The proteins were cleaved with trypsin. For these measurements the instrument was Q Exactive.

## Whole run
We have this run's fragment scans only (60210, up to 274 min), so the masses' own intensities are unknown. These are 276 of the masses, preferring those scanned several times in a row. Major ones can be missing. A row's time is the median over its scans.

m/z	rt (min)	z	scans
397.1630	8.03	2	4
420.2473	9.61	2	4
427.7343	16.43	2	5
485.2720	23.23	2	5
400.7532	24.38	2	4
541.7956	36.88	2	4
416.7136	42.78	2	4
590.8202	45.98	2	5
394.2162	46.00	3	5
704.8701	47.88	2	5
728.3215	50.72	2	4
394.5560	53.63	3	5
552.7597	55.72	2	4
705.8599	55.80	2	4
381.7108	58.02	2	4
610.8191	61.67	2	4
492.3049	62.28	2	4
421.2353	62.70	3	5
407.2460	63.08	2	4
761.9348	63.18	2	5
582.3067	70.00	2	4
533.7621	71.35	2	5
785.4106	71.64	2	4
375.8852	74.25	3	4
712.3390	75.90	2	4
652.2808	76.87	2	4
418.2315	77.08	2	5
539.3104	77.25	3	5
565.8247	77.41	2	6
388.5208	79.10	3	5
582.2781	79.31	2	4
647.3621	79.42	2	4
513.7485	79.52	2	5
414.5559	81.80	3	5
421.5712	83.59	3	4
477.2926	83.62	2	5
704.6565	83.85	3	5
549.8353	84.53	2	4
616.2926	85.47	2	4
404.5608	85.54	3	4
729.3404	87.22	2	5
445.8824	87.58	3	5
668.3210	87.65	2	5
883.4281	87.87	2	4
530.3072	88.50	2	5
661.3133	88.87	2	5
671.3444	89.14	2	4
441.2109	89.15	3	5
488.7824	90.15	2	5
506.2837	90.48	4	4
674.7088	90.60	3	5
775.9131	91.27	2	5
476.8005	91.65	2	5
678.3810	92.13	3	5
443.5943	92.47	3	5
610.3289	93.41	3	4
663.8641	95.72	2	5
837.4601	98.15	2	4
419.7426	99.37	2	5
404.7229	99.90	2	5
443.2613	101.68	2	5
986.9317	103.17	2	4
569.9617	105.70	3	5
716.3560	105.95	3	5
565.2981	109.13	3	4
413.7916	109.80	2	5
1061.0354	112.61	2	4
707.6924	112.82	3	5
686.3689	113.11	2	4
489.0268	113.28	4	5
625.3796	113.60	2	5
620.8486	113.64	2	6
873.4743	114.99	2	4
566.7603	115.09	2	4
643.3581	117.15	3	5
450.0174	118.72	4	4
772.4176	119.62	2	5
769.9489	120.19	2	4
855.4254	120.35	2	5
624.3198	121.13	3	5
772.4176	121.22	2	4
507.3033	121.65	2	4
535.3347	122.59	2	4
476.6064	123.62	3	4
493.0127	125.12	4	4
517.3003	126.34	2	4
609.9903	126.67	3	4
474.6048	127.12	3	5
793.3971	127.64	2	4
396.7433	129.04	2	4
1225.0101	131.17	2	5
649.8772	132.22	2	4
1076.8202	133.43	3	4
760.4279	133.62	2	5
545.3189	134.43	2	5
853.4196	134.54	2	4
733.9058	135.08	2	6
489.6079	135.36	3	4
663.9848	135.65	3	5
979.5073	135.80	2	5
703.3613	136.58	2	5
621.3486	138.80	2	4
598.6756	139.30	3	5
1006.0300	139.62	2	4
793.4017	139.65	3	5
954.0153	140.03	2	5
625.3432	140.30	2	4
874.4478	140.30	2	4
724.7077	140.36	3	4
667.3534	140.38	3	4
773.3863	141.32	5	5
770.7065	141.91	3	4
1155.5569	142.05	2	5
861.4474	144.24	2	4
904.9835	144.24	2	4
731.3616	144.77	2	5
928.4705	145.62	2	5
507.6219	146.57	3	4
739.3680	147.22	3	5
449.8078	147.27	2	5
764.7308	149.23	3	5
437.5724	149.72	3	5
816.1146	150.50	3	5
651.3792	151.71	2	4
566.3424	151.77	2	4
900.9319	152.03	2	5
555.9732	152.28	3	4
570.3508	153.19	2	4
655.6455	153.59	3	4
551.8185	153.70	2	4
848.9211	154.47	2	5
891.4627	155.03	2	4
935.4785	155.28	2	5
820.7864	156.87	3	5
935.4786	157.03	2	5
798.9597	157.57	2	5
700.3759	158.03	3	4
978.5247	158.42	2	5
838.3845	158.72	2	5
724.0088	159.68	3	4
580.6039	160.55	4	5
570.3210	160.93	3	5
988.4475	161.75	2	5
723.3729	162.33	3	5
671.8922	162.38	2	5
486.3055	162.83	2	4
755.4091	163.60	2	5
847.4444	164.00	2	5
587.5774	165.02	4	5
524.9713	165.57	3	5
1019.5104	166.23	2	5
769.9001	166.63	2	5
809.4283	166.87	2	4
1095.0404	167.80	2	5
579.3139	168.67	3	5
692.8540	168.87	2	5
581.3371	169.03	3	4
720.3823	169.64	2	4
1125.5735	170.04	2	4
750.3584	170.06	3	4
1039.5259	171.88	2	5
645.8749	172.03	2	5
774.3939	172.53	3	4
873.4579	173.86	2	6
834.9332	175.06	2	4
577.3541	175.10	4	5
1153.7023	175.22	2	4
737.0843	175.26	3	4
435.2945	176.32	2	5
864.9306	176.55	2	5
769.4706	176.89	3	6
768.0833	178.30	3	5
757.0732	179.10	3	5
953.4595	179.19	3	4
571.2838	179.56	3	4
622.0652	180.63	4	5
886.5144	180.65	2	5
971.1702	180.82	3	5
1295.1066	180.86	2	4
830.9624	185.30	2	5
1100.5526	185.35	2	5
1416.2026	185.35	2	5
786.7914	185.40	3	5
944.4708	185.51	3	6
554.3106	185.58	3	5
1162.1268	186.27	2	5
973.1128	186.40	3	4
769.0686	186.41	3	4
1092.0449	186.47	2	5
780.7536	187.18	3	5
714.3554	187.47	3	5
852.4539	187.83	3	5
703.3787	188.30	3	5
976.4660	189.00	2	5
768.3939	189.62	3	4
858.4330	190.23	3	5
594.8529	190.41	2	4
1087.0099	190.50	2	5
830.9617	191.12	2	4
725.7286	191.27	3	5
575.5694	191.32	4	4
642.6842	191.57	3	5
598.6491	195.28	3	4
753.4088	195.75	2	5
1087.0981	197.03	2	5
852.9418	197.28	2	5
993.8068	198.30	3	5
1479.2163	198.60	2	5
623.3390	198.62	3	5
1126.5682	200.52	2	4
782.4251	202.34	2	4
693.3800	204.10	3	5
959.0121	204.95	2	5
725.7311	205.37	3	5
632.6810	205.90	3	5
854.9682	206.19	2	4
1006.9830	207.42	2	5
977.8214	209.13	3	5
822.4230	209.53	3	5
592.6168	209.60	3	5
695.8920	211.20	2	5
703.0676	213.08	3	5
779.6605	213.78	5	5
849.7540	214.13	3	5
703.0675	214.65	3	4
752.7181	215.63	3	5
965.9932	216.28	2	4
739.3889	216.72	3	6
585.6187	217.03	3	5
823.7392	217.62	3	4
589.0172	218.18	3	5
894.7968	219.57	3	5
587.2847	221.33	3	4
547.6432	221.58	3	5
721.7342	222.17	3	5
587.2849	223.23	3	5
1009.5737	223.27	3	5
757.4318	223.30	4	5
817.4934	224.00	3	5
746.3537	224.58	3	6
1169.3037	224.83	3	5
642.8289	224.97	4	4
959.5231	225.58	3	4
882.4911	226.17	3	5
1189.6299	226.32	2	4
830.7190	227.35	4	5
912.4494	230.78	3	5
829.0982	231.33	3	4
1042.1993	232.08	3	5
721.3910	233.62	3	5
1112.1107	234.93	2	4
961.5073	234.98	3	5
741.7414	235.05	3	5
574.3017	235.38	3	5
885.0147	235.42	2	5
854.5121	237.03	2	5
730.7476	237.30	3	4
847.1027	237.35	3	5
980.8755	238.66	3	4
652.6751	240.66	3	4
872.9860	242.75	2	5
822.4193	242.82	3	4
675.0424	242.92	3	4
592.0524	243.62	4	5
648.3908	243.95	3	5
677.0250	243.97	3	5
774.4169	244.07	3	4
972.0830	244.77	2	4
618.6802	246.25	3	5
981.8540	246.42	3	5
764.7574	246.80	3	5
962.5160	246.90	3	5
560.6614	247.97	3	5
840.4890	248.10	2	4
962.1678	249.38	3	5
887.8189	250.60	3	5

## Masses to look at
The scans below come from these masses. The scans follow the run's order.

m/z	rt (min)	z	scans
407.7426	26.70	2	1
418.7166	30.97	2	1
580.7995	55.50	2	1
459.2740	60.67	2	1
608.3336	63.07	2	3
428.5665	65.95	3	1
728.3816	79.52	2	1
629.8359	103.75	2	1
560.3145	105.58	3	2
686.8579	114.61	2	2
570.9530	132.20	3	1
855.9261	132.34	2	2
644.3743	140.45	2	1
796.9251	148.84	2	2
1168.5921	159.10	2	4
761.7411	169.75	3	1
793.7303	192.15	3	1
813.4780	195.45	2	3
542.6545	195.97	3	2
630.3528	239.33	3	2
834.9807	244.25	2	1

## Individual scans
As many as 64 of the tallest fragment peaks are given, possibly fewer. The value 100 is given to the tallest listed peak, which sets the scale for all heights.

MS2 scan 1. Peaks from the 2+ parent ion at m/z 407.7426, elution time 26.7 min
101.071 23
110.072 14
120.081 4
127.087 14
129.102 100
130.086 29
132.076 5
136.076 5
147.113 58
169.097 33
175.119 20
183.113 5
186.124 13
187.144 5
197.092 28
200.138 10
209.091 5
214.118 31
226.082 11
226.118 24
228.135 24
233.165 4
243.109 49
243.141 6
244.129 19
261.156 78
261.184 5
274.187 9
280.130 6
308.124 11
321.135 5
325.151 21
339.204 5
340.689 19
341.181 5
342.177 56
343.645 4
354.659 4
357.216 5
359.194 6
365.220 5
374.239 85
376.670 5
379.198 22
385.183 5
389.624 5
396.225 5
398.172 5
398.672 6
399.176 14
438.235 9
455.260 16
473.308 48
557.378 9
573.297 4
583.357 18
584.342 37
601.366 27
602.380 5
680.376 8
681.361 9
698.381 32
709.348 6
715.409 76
Assigned peaks: 147.113: y1 +K, 261.156: y2 +N, 374.239: y3 +L, 473.308: y4 +V, 601.366: y5 +Q, 715.409: y6 +N, 214.118: b2 +VN, 342.177: b3 +Q, 129.102: y1-H2O, 130.086: y1-NH3, 244.129: y2-NH3, 357.216: y3-NH3, 584.342: y5-NH3, 698.381: y6-NH3, 197.092: b2-NH3, 325.151: b3-NH3, 186.124: a2, 200.138: int. QV-CO, 228.135: int. QV, 243.109: int. NQ, 455.260: int. NQVL, 101.071: Q immonium
Sequence: VNQVLNK [99%]

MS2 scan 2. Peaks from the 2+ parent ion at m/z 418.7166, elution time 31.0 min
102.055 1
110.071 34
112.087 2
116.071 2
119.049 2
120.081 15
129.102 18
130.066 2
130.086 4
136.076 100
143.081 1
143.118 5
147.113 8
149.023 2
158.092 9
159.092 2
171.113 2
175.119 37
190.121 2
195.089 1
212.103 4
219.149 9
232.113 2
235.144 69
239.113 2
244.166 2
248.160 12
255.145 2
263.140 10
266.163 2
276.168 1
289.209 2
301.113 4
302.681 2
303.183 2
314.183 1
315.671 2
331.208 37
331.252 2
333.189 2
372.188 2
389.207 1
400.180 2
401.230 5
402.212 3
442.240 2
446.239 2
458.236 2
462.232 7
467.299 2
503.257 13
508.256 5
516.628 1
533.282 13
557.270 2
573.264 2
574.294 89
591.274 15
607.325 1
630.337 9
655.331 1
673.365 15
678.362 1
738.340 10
Assigned peaks: 175.119: y1 +R, 331.208: y3 +GV, 446.239: y4 +D, 503.257: y5 +G, 574.294: y6 +A, 673.365: y7 +V, 263.140: b2 +YV, 158.092: y1-NH3, 314.183: y3-NH3, 557.270: y6-NH3, 235.144: a2, 143.118: int. VA-CO, 171.113: int. VA, 301.113: int. AGDG, 112.087: R-NH3 immonium, 136.076: Y immonium
Sequence: YVAGDGVR [99%]

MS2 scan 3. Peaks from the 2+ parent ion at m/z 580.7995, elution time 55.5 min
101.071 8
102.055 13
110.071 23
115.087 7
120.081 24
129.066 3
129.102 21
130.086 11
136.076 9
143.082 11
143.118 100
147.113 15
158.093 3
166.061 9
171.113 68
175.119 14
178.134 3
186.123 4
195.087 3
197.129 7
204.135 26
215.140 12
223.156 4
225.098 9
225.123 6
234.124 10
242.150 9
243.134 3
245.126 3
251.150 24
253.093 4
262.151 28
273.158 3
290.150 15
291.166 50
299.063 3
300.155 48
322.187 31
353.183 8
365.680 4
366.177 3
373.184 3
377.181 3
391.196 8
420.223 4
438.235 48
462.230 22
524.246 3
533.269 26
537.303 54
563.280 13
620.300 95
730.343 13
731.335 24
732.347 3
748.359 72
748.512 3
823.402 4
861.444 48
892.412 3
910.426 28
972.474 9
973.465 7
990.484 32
Assigned peaks: 175.119: y1 +R, 262.151: y2 +S, 391.196: y3 +E, 462.230: y4 +A, 533.269: y5 +A, 620.300: y6 +S, 748.359: y7 +Q, 861.444: y8 +L, 990.484: y9 +E, 171.113: b2 +GL, 300.155: b3 +E, 158.093: y1-NH3, 245.126: y2-NH3, 373.184: y3-H2O, 730.343: y7-H2O, 731.335: y7-NH3, 365.680: y7-H2O++, 972.474: y9-H2O, 973.465: y9-NH3, 143.118: a2, 115.087: int. AA-CO, 143.082: int. AA, 215.140: int. LE-CO, 225.123: int. LE-H2O, 242.150: int. LQ, 243.134: int. LE, 101.071: Q immonium, 102.055: E immonium
Sequence: GLELQSAAESR [99%]

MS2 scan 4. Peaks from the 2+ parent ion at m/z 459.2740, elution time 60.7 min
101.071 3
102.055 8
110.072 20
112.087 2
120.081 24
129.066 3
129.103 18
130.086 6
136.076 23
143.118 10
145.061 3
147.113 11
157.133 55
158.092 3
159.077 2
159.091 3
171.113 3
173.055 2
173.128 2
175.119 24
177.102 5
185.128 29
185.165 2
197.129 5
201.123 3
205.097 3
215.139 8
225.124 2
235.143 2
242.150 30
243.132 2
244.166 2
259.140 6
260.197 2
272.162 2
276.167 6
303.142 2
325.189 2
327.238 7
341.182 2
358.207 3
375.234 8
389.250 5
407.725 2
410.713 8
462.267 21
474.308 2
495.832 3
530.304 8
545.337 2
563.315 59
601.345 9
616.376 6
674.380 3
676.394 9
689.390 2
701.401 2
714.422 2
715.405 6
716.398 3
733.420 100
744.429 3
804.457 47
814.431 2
Assigned peaks: 175.119: y1 +R, 276.167: y2 +T, 375.234: y3 +V, 462.267: y4 +S, 563.315: y5 +T, 676.394: y6 +L, 733.420: y7 +G, 804.457: y8 +A, 185.128: b2 +LA, 242.150: b3 +G, 158.092: y1-NH3, 259.140: y2-NH3, 358.207: y3-NH3, 715.405: y7-H2O, 716.398: y7-NH3, 157.133: a2, 101.071: int. AG-CO, 129.066: int. AG, 143.118: int. GL-CO, 171.113: int. GL, 173.128: int. VT-CO, 197.129: int. LT-H2O, 201.123: int. VT, 215.139: int. LT, 272.162: int. GLT, 112.087: R-NH3 immonium
Sequence: LAGLTSVTR [99%]

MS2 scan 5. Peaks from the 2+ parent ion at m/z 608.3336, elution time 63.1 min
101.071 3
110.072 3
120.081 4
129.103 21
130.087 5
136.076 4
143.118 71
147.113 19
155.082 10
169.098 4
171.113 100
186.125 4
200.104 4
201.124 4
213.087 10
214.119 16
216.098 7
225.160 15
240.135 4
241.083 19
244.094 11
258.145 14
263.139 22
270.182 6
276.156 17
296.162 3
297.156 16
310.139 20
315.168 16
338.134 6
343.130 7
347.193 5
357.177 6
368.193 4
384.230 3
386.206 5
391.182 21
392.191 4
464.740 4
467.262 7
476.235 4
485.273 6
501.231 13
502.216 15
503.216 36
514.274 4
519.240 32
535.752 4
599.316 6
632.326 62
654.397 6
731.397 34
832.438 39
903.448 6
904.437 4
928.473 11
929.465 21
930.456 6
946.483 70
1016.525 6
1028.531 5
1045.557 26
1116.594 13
Assigned peaks: 147.113: y1 +K, 276.156: y2 +E, 391.182: y3 +D, 519.240: y4 +Q, 632.326: y5 +I, 731.397: y6 +V, 832.438: y7 +T, 946.483: y8 +N, 1045.557: y9 +V, 1116.594: y10 +A, 171.113: b2 +VA, 270.182: b3 +V, 384.230: b4 +N, 485.273: b5 +T, 129.103: y1-H2O, 130.087: y1-NH3, 258.145: y2-H2O, 501.231: y4-H2O, 502.216: y4-NH3, 928.473: y8-H2O, 929.465: y8-NH3, 464.740: y8-H2O++, 1028.531: y9-NH3, 514.274: y9-H2O++, 467.262: b5-H2O, 143.118: a2, 186.125: int. VN-CO, 201.124: int. TV, 214.119: int. VN, 216.098: int. NT, 244.094: int. QD, 297.156: int. VNT-H2O, 315.168: int. VNT, 357.177: int. IQD, 386.206: int. AVNT, 101.071: Q immonium
Sequence: VAVNTVIQDEK [99%]

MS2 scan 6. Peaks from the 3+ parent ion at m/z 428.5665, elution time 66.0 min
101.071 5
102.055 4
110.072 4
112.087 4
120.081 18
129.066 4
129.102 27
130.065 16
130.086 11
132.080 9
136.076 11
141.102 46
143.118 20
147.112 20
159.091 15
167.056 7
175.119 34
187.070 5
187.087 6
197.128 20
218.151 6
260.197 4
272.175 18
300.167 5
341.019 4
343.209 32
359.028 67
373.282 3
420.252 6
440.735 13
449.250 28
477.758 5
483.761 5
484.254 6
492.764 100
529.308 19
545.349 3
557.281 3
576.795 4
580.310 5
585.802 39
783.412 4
Assigned peaks: 175.119: y1 +R, 529.308: y5, 343.209: y6++ +R, 449.250: y8++ +PD, 492.764: y9++ +S, 585.802: y10++ +W, 300.167: b2 +LW, 484.254: b4 +SP, 783.412: y7-NH3, 440.735: y8-NH3++, 483.761: y9-H2O++, 576.795: y10-H2O++, 272.175: a2, 112.087: R-NH3 immonium, 159.091: W immonium
Sequence: LWSPDRPASVR [99%]

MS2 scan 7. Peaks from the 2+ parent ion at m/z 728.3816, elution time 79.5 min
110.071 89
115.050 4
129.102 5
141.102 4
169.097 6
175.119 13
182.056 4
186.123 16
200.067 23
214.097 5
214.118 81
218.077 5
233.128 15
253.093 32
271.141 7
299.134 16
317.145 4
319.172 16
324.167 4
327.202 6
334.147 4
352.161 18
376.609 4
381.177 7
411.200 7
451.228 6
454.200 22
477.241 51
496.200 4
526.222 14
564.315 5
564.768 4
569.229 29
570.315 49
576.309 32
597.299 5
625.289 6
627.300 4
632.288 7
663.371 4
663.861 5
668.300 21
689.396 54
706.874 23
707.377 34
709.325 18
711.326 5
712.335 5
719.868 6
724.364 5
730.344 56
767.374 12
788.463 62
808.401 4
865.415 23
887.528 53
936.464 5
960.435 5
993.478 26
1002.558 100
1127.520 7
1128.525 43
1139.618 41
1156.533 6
Assigned peaks: 175.119: y1 +R, 477.241: y5, 576.309: y6 +V, 689.396: y7 +L, 788.463: y8 +V, 887.528: y9 +V, 1002.558: y10 +D, 1139.618: y11 +H, 570.315: y11++, 218.077: b2 +(carb)-SS, 317.145: b3 +V, 454.200: b4 +H, 569.229: b5 +D, 668.300: b6 +V, 767.374: b7 +V, 200.067: b2-H2O, 299.134: b3-H2O, 719.868: p-NH3++, 115.050: int. GG, 214.118: int. VGG, 253.093: int. HD, 324.167: int. SVH, 327.202: int. LVGG, 352.161: int. VHD, 451.228: int. VHDV, 110.071: H immonium
Sequence: (carb)-SSVHDVVLVGGSTR [85%]

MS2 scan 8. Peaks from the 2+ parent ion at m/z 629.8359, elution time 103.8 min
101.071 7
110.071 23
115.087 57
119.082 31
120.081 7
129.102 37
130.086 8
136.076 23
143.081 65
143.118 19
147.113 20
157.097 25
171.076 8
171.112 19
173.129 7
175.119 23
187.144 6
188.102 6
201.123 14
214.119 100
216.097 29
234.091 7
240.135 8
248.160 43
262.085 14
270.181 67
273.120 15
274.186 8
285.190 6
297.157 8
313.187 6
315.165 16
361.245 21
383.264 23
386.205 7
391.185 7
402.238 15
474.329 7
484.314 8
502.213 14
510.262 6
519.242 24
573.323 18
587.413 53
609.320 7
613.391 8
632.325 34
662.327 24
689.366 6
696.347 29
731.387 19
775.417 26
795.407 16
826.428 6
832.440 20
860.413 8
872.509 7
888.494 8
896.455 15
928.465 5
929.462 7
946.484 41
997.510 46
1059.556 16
Relative to scan 5, this peptide measures about 43.00 Da heavier. Recurring here: that scan's y1, y3, y4, y5, y6, y7 and y8. Shifted by that mass: scan 5's b2 to 214.119, b3 to 313.187.
Assigned peaks: 147.113: y1 +K, 391.185: y3 +DE, 519.242: y4 +Q, 632.325: y5 +I, 731.387: y6 +V, 832.440: y7 +T, 946.484: y8 +N, 143.081: b1 +(carb)-V, 214.119: b2 +A, 313.187: b3 +V, 129.102: y1-H2O, 130.086: y1-NH3, 502.213: y4-NH3, 928.465: y8-H2O, 929.462: y8-NH3, 510.262: b5-H2O, 115.087: a1, 285.190: a3, 297.157: int. VNT-H2O, 315.165: int. VNT, 386.205: int. AVNT, 101.071: Q immonium
Sequence: (carb)-VAVNTVIQDEK [85%]

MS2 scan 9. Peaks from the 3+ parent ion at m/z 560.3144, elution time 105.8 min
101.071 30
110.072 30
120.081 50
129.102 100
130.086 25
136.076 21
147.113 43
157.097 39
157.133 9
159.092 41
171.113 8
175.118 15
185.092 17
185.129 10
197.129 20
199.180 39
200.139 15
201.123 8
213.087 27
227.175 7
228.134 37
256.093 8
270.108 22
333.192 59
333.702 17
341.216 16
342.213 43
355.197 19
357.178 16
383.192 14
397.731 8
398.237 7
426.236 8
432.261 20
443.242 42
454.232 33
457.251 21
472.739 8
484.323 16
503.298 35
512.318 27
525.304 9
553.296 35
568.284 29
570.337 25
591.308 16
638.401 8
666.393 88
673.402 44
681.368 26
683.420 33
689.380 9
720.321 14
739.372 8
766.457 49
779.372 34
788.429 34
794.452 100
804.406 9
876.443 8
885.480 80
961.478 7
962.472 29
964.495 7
Assigned peaks: 147.113: y1 +K, 333.192: y2 +W, 432.261: y3 +V, 503.298: y4 +A, 673.402: y6 +GI, 788.429: y7 +D, 885.480: y8 +P, 443.242: y8++, 227.175: b2 +LL, 512.318: b4 +RE, 666.393: b6 +PG, 333.702: b6++, 794.452: b7 +Q, 397.731: b7++, 129.102: y1-H2O, 130.086: y1-NH3, 199.180: a2, 484.323: a4, 638.401: a6, 766.457: a7, 157.133: int. IA-CO, 171.113: int. GI, 185.092: int. PD-CO, 185.129: int. IA, 213.087: int. PD, 270.108: int. PDG, 341.216: int. GIAV, 357.178: int. DGIA, 383.192: int. PDGI, 454.232: int. PDGIA, 553.296: int. PDGIAV, 101.071: Q immonium, 159.092: W immonium
Sequence: LLREPGQPDGIAVWK [99%]

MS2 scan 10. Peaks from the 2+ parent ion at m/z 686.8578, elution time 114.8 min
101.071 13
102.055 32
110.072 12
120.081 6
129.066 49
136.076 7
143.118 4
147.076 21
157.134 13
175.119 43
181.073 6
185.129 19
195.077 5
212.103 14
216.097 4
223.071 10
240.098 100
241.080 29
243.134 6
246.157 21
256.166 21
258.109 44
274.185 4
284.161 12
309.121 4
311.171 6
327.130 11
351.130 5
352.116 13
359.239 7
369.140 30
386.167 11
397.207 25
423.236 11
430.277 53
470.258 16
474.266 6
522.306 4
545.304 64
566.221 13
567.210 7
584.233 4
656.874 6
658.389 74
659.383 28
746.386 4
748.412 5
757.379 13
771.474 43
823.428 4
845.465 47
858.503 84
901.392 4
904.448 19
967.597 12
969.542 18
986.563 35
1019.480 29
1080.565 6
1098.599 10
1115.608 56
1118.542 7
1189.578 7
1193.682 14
Assigned peaks: 175.119: y1 +R, 246.157: y2 +A, 359.239: y3 +I, 430.277: y4 +A, 545.304: y5 +D, 658.389: y6 +I, 771.474: y7 +L, 858.503: y8 +S, 986.563: y9 +Q, 1115.608: y10 +E, 258.109: b2 +EQ, 969.542: y9-NH3, 240.098: b2-H2O, 241.080: b2-NH3, 369.140: b3-H2O, 584.233: b5-H2O, 102.055: a1, 157.134: int. AI-CO, 185.129: int. AI, 216.097: int. QS, 256.166: int. AIA, 386.167: int. QEQ, 101.071: Q immonium
Sequence: EQEQSLIDAIAR [99%]

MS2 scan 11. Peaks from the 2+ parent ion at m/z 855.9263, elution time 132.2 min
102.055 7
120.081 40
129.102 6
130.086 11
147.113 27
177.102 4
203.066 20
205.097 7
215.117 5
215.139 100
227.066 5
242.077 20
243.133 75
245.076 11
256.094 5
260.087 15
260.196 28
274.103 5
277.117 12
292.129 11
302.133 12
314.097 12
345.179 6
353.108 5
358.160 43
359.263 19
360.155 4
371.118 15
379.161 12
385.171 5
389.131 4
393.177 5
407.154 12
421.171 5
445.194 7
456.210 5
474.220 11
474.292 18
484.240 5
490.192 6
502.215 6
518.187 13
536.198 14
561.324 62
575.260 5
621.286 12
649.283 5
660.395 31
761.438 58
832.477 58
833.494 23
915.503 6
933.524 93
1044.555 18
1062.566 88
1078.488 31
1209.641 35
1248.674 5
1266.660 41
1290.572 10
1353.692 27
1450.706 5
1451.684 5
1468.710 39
Assigned peaks: 147.113: y1 +K, 260.196: y2 +L, 359.263: y3 +V, 474.292: y4 +D, 561.324: y5 +S, 660.395: y6 +V, 761.438: y7 +T, 832.477: y8 +A, 933.524: y9 +T, 1062.566: y10 +E, 1209.641: y11 +F, 1266.660: y12 +G, 1353.692: y13 +S, 1468.710: y14 +D, 243.133: b2 +LE, 358.160: b3 +D, 445.194: b4 +S, 502.215: b5 +G, 649.283: b6 +F, 129.102: y1-H2O, 130.086: y1-NH3, 915.503: y9-H2O, 1044.555: y10-H2O, 1450.706: y14-H2O, 1451.684: y14-NH3, 215.139: a2, 474.220: a5, 621.286: a6, 177.102: int. GF-CO, 203.066: int. DS, 205.097: int. GF, 227.066: int. ED-H2O, 242.077: int. DSG-H2O, 245.076: int. ED, 260.087: int. DSG, 277.117: int. FE, 292.129: int. SGF, 302.133: int. ETA, 389.131: int. EDSG, 407.154: int. DSGF, 421.171: int. SGFE, 102.055: E immonium, 120.081: F immonium
Sequence: LEDSGFETATVSDVLK [99%]

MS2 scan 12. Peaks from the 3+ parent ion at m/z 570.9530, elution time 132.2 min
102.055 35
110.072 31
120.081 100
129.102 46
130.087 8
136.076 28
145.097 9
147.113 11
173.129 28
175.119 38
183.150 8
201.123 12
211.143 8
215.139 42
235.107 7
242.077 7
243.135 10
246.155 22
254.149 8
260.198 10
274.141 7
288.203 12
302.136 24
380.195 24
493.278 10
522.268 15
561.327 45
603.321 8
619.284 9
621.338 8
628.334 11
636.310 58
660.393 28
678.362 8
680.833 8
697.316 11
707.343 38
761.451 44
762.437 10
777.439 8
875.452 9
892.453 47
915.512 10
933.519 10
The same neutral mass as scan 11, in a different charge state and at about the same time. The peaks in common include scan 11's b2, y1, y2, y5, y6, y7 and y9.
Assigned peaks: 147.113: y1 +K, 260.198: y2 +L, 561.327: y5 +SDV, 660.393: y6 +V, 761.451: y7 +T, 933.519: y9 +TA, 243.135: b2 +LE, 129.102: y1-H2O, 130.087: y1-NH3, 915.512: y9-H2O, 215.139: a2, 274.141: int. TAT, 302.136: int. ETA, 102.055: E immonium, 120.081: F immonium
Sequence: LEDSGFETATVSDVLK [90%]

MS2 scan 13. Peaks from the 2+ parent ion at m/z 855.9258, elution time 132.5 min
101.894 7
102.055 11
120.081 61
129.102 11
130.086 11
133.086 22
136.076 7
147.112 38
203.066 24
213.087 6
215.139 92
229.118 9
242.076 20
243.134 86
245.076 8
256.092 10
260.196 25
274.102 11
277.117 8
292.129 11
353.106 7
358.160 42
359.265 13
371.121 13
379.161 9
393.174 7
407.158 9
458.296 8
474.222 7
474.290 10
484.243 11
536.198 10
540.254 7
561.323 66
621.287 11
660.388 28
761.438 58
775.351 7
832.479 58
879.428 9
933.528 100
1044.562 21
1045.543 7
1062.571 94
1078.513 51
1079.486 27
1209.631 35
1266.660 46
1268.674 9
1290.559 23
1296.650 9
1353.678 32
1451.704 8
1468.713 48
The same neutral mass as scan 12, at another charge and at about the same time. Recurring here: that scan's b2, y1, y2, y5, y6, y7 and y9.
Assigned peaks: 147.112: y1 +K, 260.196: y2 +L, 359.265: y3 +V, 474.290: y4 +D, 561.323: y5 +S, 660.388: y6 +V, 761.438: y7 +T, 832.479: y8 +A, 933.528: y9 +T, 1062.571: y10 +E, 1209.631: y11 +F, 1266.660: y12 +G, 1353.678: y13 +S, 1468.713: y14 +D, 243.134: b2 +LE, 358.160: b3 +D, 129.102: y1-H2O, 130.086: y1-NH3, 1044.562: y10-H2O, 1045.543: y10-NH3, 215.139: a2, 203.066: int. DS, 245.076: int. ED, 277.117: int. FE, 292.129: int. SGF, 407.158: int. DSGF, 102.055: E immonium, 120.081: F immonium
Sequence: LEDSGFETATVSDVLK [99%]

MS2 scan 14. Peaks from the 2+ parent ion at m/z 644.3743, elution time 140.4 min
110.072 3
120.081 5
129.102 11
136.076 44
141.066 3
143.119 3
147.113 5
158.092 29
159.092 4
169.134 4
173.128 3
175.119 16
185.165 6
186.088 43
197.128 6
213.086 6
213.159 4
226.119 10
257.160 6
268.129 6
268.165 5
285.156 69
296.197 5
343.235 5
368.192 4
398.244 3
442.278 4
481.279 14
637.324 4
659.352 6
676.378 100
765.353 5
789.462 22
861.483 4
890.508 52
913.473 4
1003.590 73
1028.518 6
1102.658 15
Assigned peaks: 175.119: y1 +R, 676.378: y6, 789.462: y7 +I, 890.508: y8 +T, 1003.590: y9 +L, 1102.658: y10 +V, 186.088: b2 +NA, 285.156: b3 +V, 398.244: b4 +L, 659.352: y6-NH3, 268.129: b3-NH3, 481.279: b5-H2O, 158.092: a2, 257.160: a3, 169.134: int. PV-CO, 185.165: int. VL-CO, 197.128: int. PV, 213.159: int. VL, 268.165: int. PVA, 120.081: F immonium
Sequence: NAVLTIPVAFSR [99%]

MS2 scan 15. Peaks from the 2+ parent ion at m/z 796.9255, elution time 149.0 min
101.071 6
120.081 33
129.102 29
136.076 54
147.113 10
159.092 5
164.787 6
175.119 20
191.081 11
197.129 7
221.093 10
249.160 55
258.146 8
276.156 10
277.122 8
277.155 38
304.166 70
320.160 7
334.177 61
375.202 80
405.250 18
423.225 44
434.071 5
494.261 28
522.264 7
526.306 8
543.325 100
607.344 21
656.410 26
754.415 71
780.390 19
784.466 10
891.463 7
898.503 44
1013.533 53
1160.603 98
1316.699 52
Assigned peaks: 175.119: y1 +R, 543.325: y5, 656.410: y6 +L, 784.466: y7 +Q, 898.503: y8 +N, 1013.533: y9 +D, 1160.603: y10 +F, 1316.699: y12 +GV, 277.155: b2 +IY, 334.177: b3 +G, 526.306: y5-NH3, 249.160: a2, 221.093: int. YG, 304.166: int. GVF, 320.160: int. YGV, 101.071: Q immonium, 120.081: F immonium, 136.076: Y immonium
Sequence: IYGVFDNQLPSALR [99%]

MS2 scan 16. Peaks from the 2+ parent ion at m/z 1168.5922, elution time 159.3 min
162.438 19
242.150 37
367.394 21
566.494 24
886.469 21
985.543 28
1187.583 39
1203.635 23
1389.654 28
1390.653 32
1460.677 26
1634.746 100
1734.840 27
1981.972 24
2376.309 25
Assigned peaks: 886.469: y7, 985.543: y8 +V, 1187.583: y10 +SD, 1389.654: y12 +SD, 1460.677: y13 +A, 1634.746: y15 +SS, 1981.972: y18 +TFV, 242.150: b3 +GLA, 1390.653: y12 iso1
Sequence: GLAITFVSSASDSDVLNQVQER [90%]

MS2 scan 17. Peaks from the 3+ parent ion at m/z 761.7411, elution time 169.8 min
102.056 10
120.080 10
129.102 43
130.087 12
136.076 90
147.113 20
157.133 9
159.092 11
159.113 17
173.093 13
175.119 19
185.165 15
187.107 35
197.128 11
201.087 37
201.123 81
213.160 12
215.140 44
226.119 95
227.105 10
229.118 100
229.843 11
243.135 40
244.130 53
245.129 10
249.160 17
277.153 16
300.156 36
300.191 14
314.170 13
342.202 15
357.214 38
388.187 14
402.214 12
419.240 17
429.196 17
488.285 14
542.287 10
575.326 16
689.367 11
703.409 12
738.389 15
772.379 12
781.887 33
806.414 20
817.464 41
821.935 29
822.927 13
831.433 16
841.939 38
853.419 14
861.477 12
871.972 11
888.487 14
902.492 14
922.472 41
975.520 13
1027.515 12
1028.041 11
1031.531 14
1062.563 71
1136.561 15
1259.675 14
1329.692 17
Assigned peaks: 147.113: y1 +K, 159.113: y3++ +AV, 703.409: y6 +KEE, 902.492: y8 +AQ, 1031.531: y9 +E, 1329.692: y12 +ANL, 821.935: y15++ +EAL, 1028.041: y19++, 229.118: b2 +VE, 300.156: b3 +A, 429.196: b4 +E, 542.287: b5 +L, 129.102: y1-H2O, 130.087: y1-NH3, 300.191: y3-NH3, 201.123: a2, 314.170: int. AEL, 342.202: int. ELV, 102.056: E immonium
Sequence: VEAELVEALANLEAQKEEAVK [99%]

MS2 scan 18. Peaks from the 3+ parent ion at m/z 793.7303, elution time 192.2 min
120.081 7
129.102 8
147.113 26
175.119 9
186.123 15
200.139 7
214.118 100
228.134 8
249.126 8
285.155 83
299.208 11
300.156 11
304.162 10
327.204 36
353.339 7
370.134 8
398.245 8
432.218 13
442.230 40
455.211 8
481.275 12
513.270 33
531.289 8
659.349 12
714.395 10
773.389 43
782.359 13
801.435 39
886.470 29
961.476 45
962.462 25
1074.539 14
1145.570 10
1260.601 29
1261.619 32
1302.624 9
Assigned peaks: 175.119: y1 +R, 304.162: y2 +E, 432.218: y3 +Q, 531.289: y4 +V, 659.349: y5 +Q, 773.389: y6 +N, 886.470: y7 +L, 1302.624: y11, 214.118: b2 +(carb)-GL, 285.155: b3 +A, 398.245: b4 +I, 513.270: y4-H2O, 1074.539: y20-H2O++, 481.275: b5-H2O, 1261.619: b13-H2O, 186.123: a2, 200.139: int. LN-CO, 228.134: int. LN, 327.204: int. VLN, 442.230: int. DVLN, 120.081: F immonium
Sequence: (carb)-GLAITFVSSASDSDVLNQVQER [85%]

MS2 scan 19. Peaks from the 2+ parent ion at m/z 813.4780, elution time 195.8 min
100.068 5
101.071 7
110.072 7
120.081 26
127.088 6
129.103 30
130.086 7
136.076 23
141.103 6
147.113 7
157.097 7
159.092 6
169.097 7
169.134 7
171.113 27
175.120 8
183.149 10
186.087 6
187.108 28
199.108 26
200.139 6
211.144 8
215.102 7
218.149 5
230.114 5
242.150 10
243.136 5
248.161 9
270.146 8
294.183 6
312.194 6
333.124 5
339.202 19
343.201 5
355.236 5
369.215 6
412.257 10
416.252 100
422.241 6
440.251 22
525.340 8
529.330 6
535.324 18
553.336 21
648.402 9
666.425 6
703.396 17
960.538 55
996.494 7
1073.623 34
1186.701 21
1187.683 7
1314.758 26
Assigned peaks: 147.113: y1 +K, 248.161: y2 +T, 416.252: y4 +PA, 529.330: y5 +L, 703.396: y7 +SS, 960.538: y10 +GSL, 1073.623: y11 +L, 1186.701: y12 +L, 1314.758: y14 +GA, 199.108: b2 +TP, 312.194: b3 +I, 369.215: b4 +G, 440.251: b5 +A, 553.336: b6 +L, 666.425: b7 +L, 129.103: y1-H2O, 130.086: y1-NH3, 294.183: b3-H2O, 422.241: b5-H2O, 535.324: b6-H2O, 648.402: b7-H2O, 171.113: a2, 412.257: a5, 525.340: a6, 141.103: int. PA-CO, 169.097: int. PA, 183.149: int. PI-CO, 211.144: int. PI, 242.150: int. IGA, 270.146: int. PAT, 339.202: int. PIGA, 355.236: int. IGAL
Sequence: TPIGALLGSLSSLPATK [99%]

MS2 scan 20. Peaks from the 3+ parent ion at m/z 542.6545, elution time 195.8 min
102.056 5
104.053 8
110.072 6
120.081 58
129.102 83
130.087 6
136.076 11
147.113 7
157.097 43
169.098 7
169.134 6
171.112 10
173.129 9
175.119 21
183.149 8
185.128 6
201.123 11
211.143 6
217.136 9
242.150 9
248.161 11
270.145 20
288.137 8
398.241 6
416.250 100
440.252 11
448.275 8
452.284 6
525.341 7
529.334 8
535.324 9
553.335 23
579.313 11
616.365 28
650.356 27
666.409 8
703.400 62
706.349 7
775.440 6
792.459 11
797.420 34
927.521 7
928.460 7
Same neutral mass as scan 19, at another charge and at about the same time. Recurring here: that scan's b5, b6, y1, y2, y4, y5 and y7.
Assigned peaks: 147.113: y1 +K, 248.161: y2 +T, 416.250: y4 +PA, 529.334: y5 +L, 616.365: y6 +S, 703.400: y7 +S, 440.252: b5, 553.335: b6 +L, 129.102: y1-H2O, 130.087: y1-NH3, 398.241: y4-H2O, 535.324: b6-H2O, 792.459: b9-H2O, 171.112: a2, 525.341: a6, 242.150: int. IGA, 270.145: int. PAT, 452.284: int. PIGAL
Sequence: TPIGALLGSLSSLPATK [99%]

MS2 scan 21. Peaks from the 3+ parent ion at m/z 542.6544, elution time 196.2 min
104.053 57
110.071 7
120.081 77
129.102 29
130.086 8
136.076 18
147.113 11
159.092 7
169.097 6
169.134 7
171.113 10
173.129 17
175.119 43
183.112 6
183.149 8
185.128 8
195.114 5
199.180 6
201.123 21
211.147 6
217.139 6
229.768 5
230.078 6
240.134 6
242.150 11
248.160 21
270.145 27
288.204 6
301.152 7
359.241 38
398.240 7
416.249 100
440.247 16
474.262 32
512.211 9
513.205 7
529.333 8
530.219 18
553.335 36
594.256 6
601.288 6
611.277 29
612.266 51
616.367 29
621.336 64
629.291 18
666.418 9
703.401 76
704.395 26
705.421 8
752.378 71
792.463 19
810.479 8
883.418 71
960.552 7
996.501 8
Same neutral mass as scan 19, at another charge and at about the same time. The peaks in common include scan 19's b5, b6, b7, y1, y2, y4, y5 and y7.
Assigned peaks: 147.113: y1 +K, 248.160: y2 +T, 416.249: y4 +PA, 529.333: y5 +L, 616.367: y6 +S, 703.401: y7 +S, 440.247: b5, 553.335: b6 +L, 666.418: b7 +L, 810.479: b9 +GS, 129.102: y1-H2O, 130.086: y1-NH3, 398.240: y4-H2O, 705.421: b8-H2O, 792.463: b9-H2O, 171.113: a2, 242.150: int. IGA, 270.145: int. PAT
Sequence: TPIGALLGSLSSLPATK [99%]

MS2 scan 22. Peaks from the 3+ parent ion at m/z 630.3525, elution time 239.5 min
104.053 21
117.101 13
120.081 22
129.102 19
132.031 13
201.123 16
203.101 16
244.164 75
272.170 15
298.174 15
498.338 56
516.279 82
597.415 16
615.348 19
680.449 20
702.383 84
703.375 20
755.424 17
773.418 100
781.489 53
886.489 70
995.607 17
Assigned peaks: 244.164: y2 +PK, 516.279: y6, 615.348: y7 +V, 702.383: y8 +S, 773.418: y9 +A, 886.489: y10 +L, 203.101: b2 +TT, 129.102: y1-H2O, 298.174: b3-H2O, 755.424: b8-H2O, 104.053: M immonium
Sequence: TTLTAALTMVLASVGGSAPK [90%]

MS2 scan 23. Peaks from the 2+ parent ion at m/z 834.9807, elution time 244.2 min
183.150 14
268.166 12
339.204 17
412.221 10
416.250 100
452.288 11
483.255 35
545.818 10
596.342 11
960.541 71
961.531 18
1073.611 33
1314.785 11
Assigned peaks: 416.250: y4, 960.541: y10, 1073.611: y11 +L, 1314.785: y14 +GAL, 412.221: b4, 483.255: b5 +A, 596.342: b6 +L, 268.166: int. PIG, 339.204: int. PIGA, 452.288: int. PIGAL
Sequence: (carb)-TPIGALLGSLSSLPATK [40%]

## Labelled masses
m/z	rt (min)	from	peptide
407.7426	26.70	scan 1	VNQVLNK
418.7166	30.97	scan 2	YVAGDGVR
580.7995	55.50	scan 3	GLELQSAAESR
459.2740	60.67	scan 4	LAGLTSVTR
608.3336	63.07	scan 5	VAVNTVIQDEK
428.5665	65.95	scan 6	LWSPDRPASVR
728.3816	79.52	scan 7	(carb)-SSVHDVVLVGGSTR
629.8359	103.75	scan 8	(carb)-VAVNTVIQDEK
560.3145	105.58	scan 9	LLREPGQPDGIAVWK
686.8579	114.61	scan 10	EQEQSLIDAIAR
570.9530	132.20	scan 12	LEDSGFETATVSDVLK
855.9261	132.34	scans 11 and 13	LEDSGFETATVSDVLK
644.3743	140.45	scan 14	NAVLTIPVAFSR
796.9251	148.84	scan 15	IYGVFDNQLPSALR
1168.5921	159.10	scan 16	GLAITFVSSASDSDVLNQVQER
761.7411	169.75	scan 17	VEAELVEALANLEAQKEEAVK
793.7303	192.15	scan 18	(carb)-GLAITFVSSASDSDVLNQVQER
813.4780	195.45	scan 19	TPIGALLGSLSSLPATK
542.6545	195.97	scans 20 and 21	TPIGALLGSLSSLPATK
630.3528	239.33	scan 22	TTLTAALTMVLASVGGSAPK
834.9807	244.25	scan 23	(carb)-TPIGALLGSLSSLPATK (only a guess)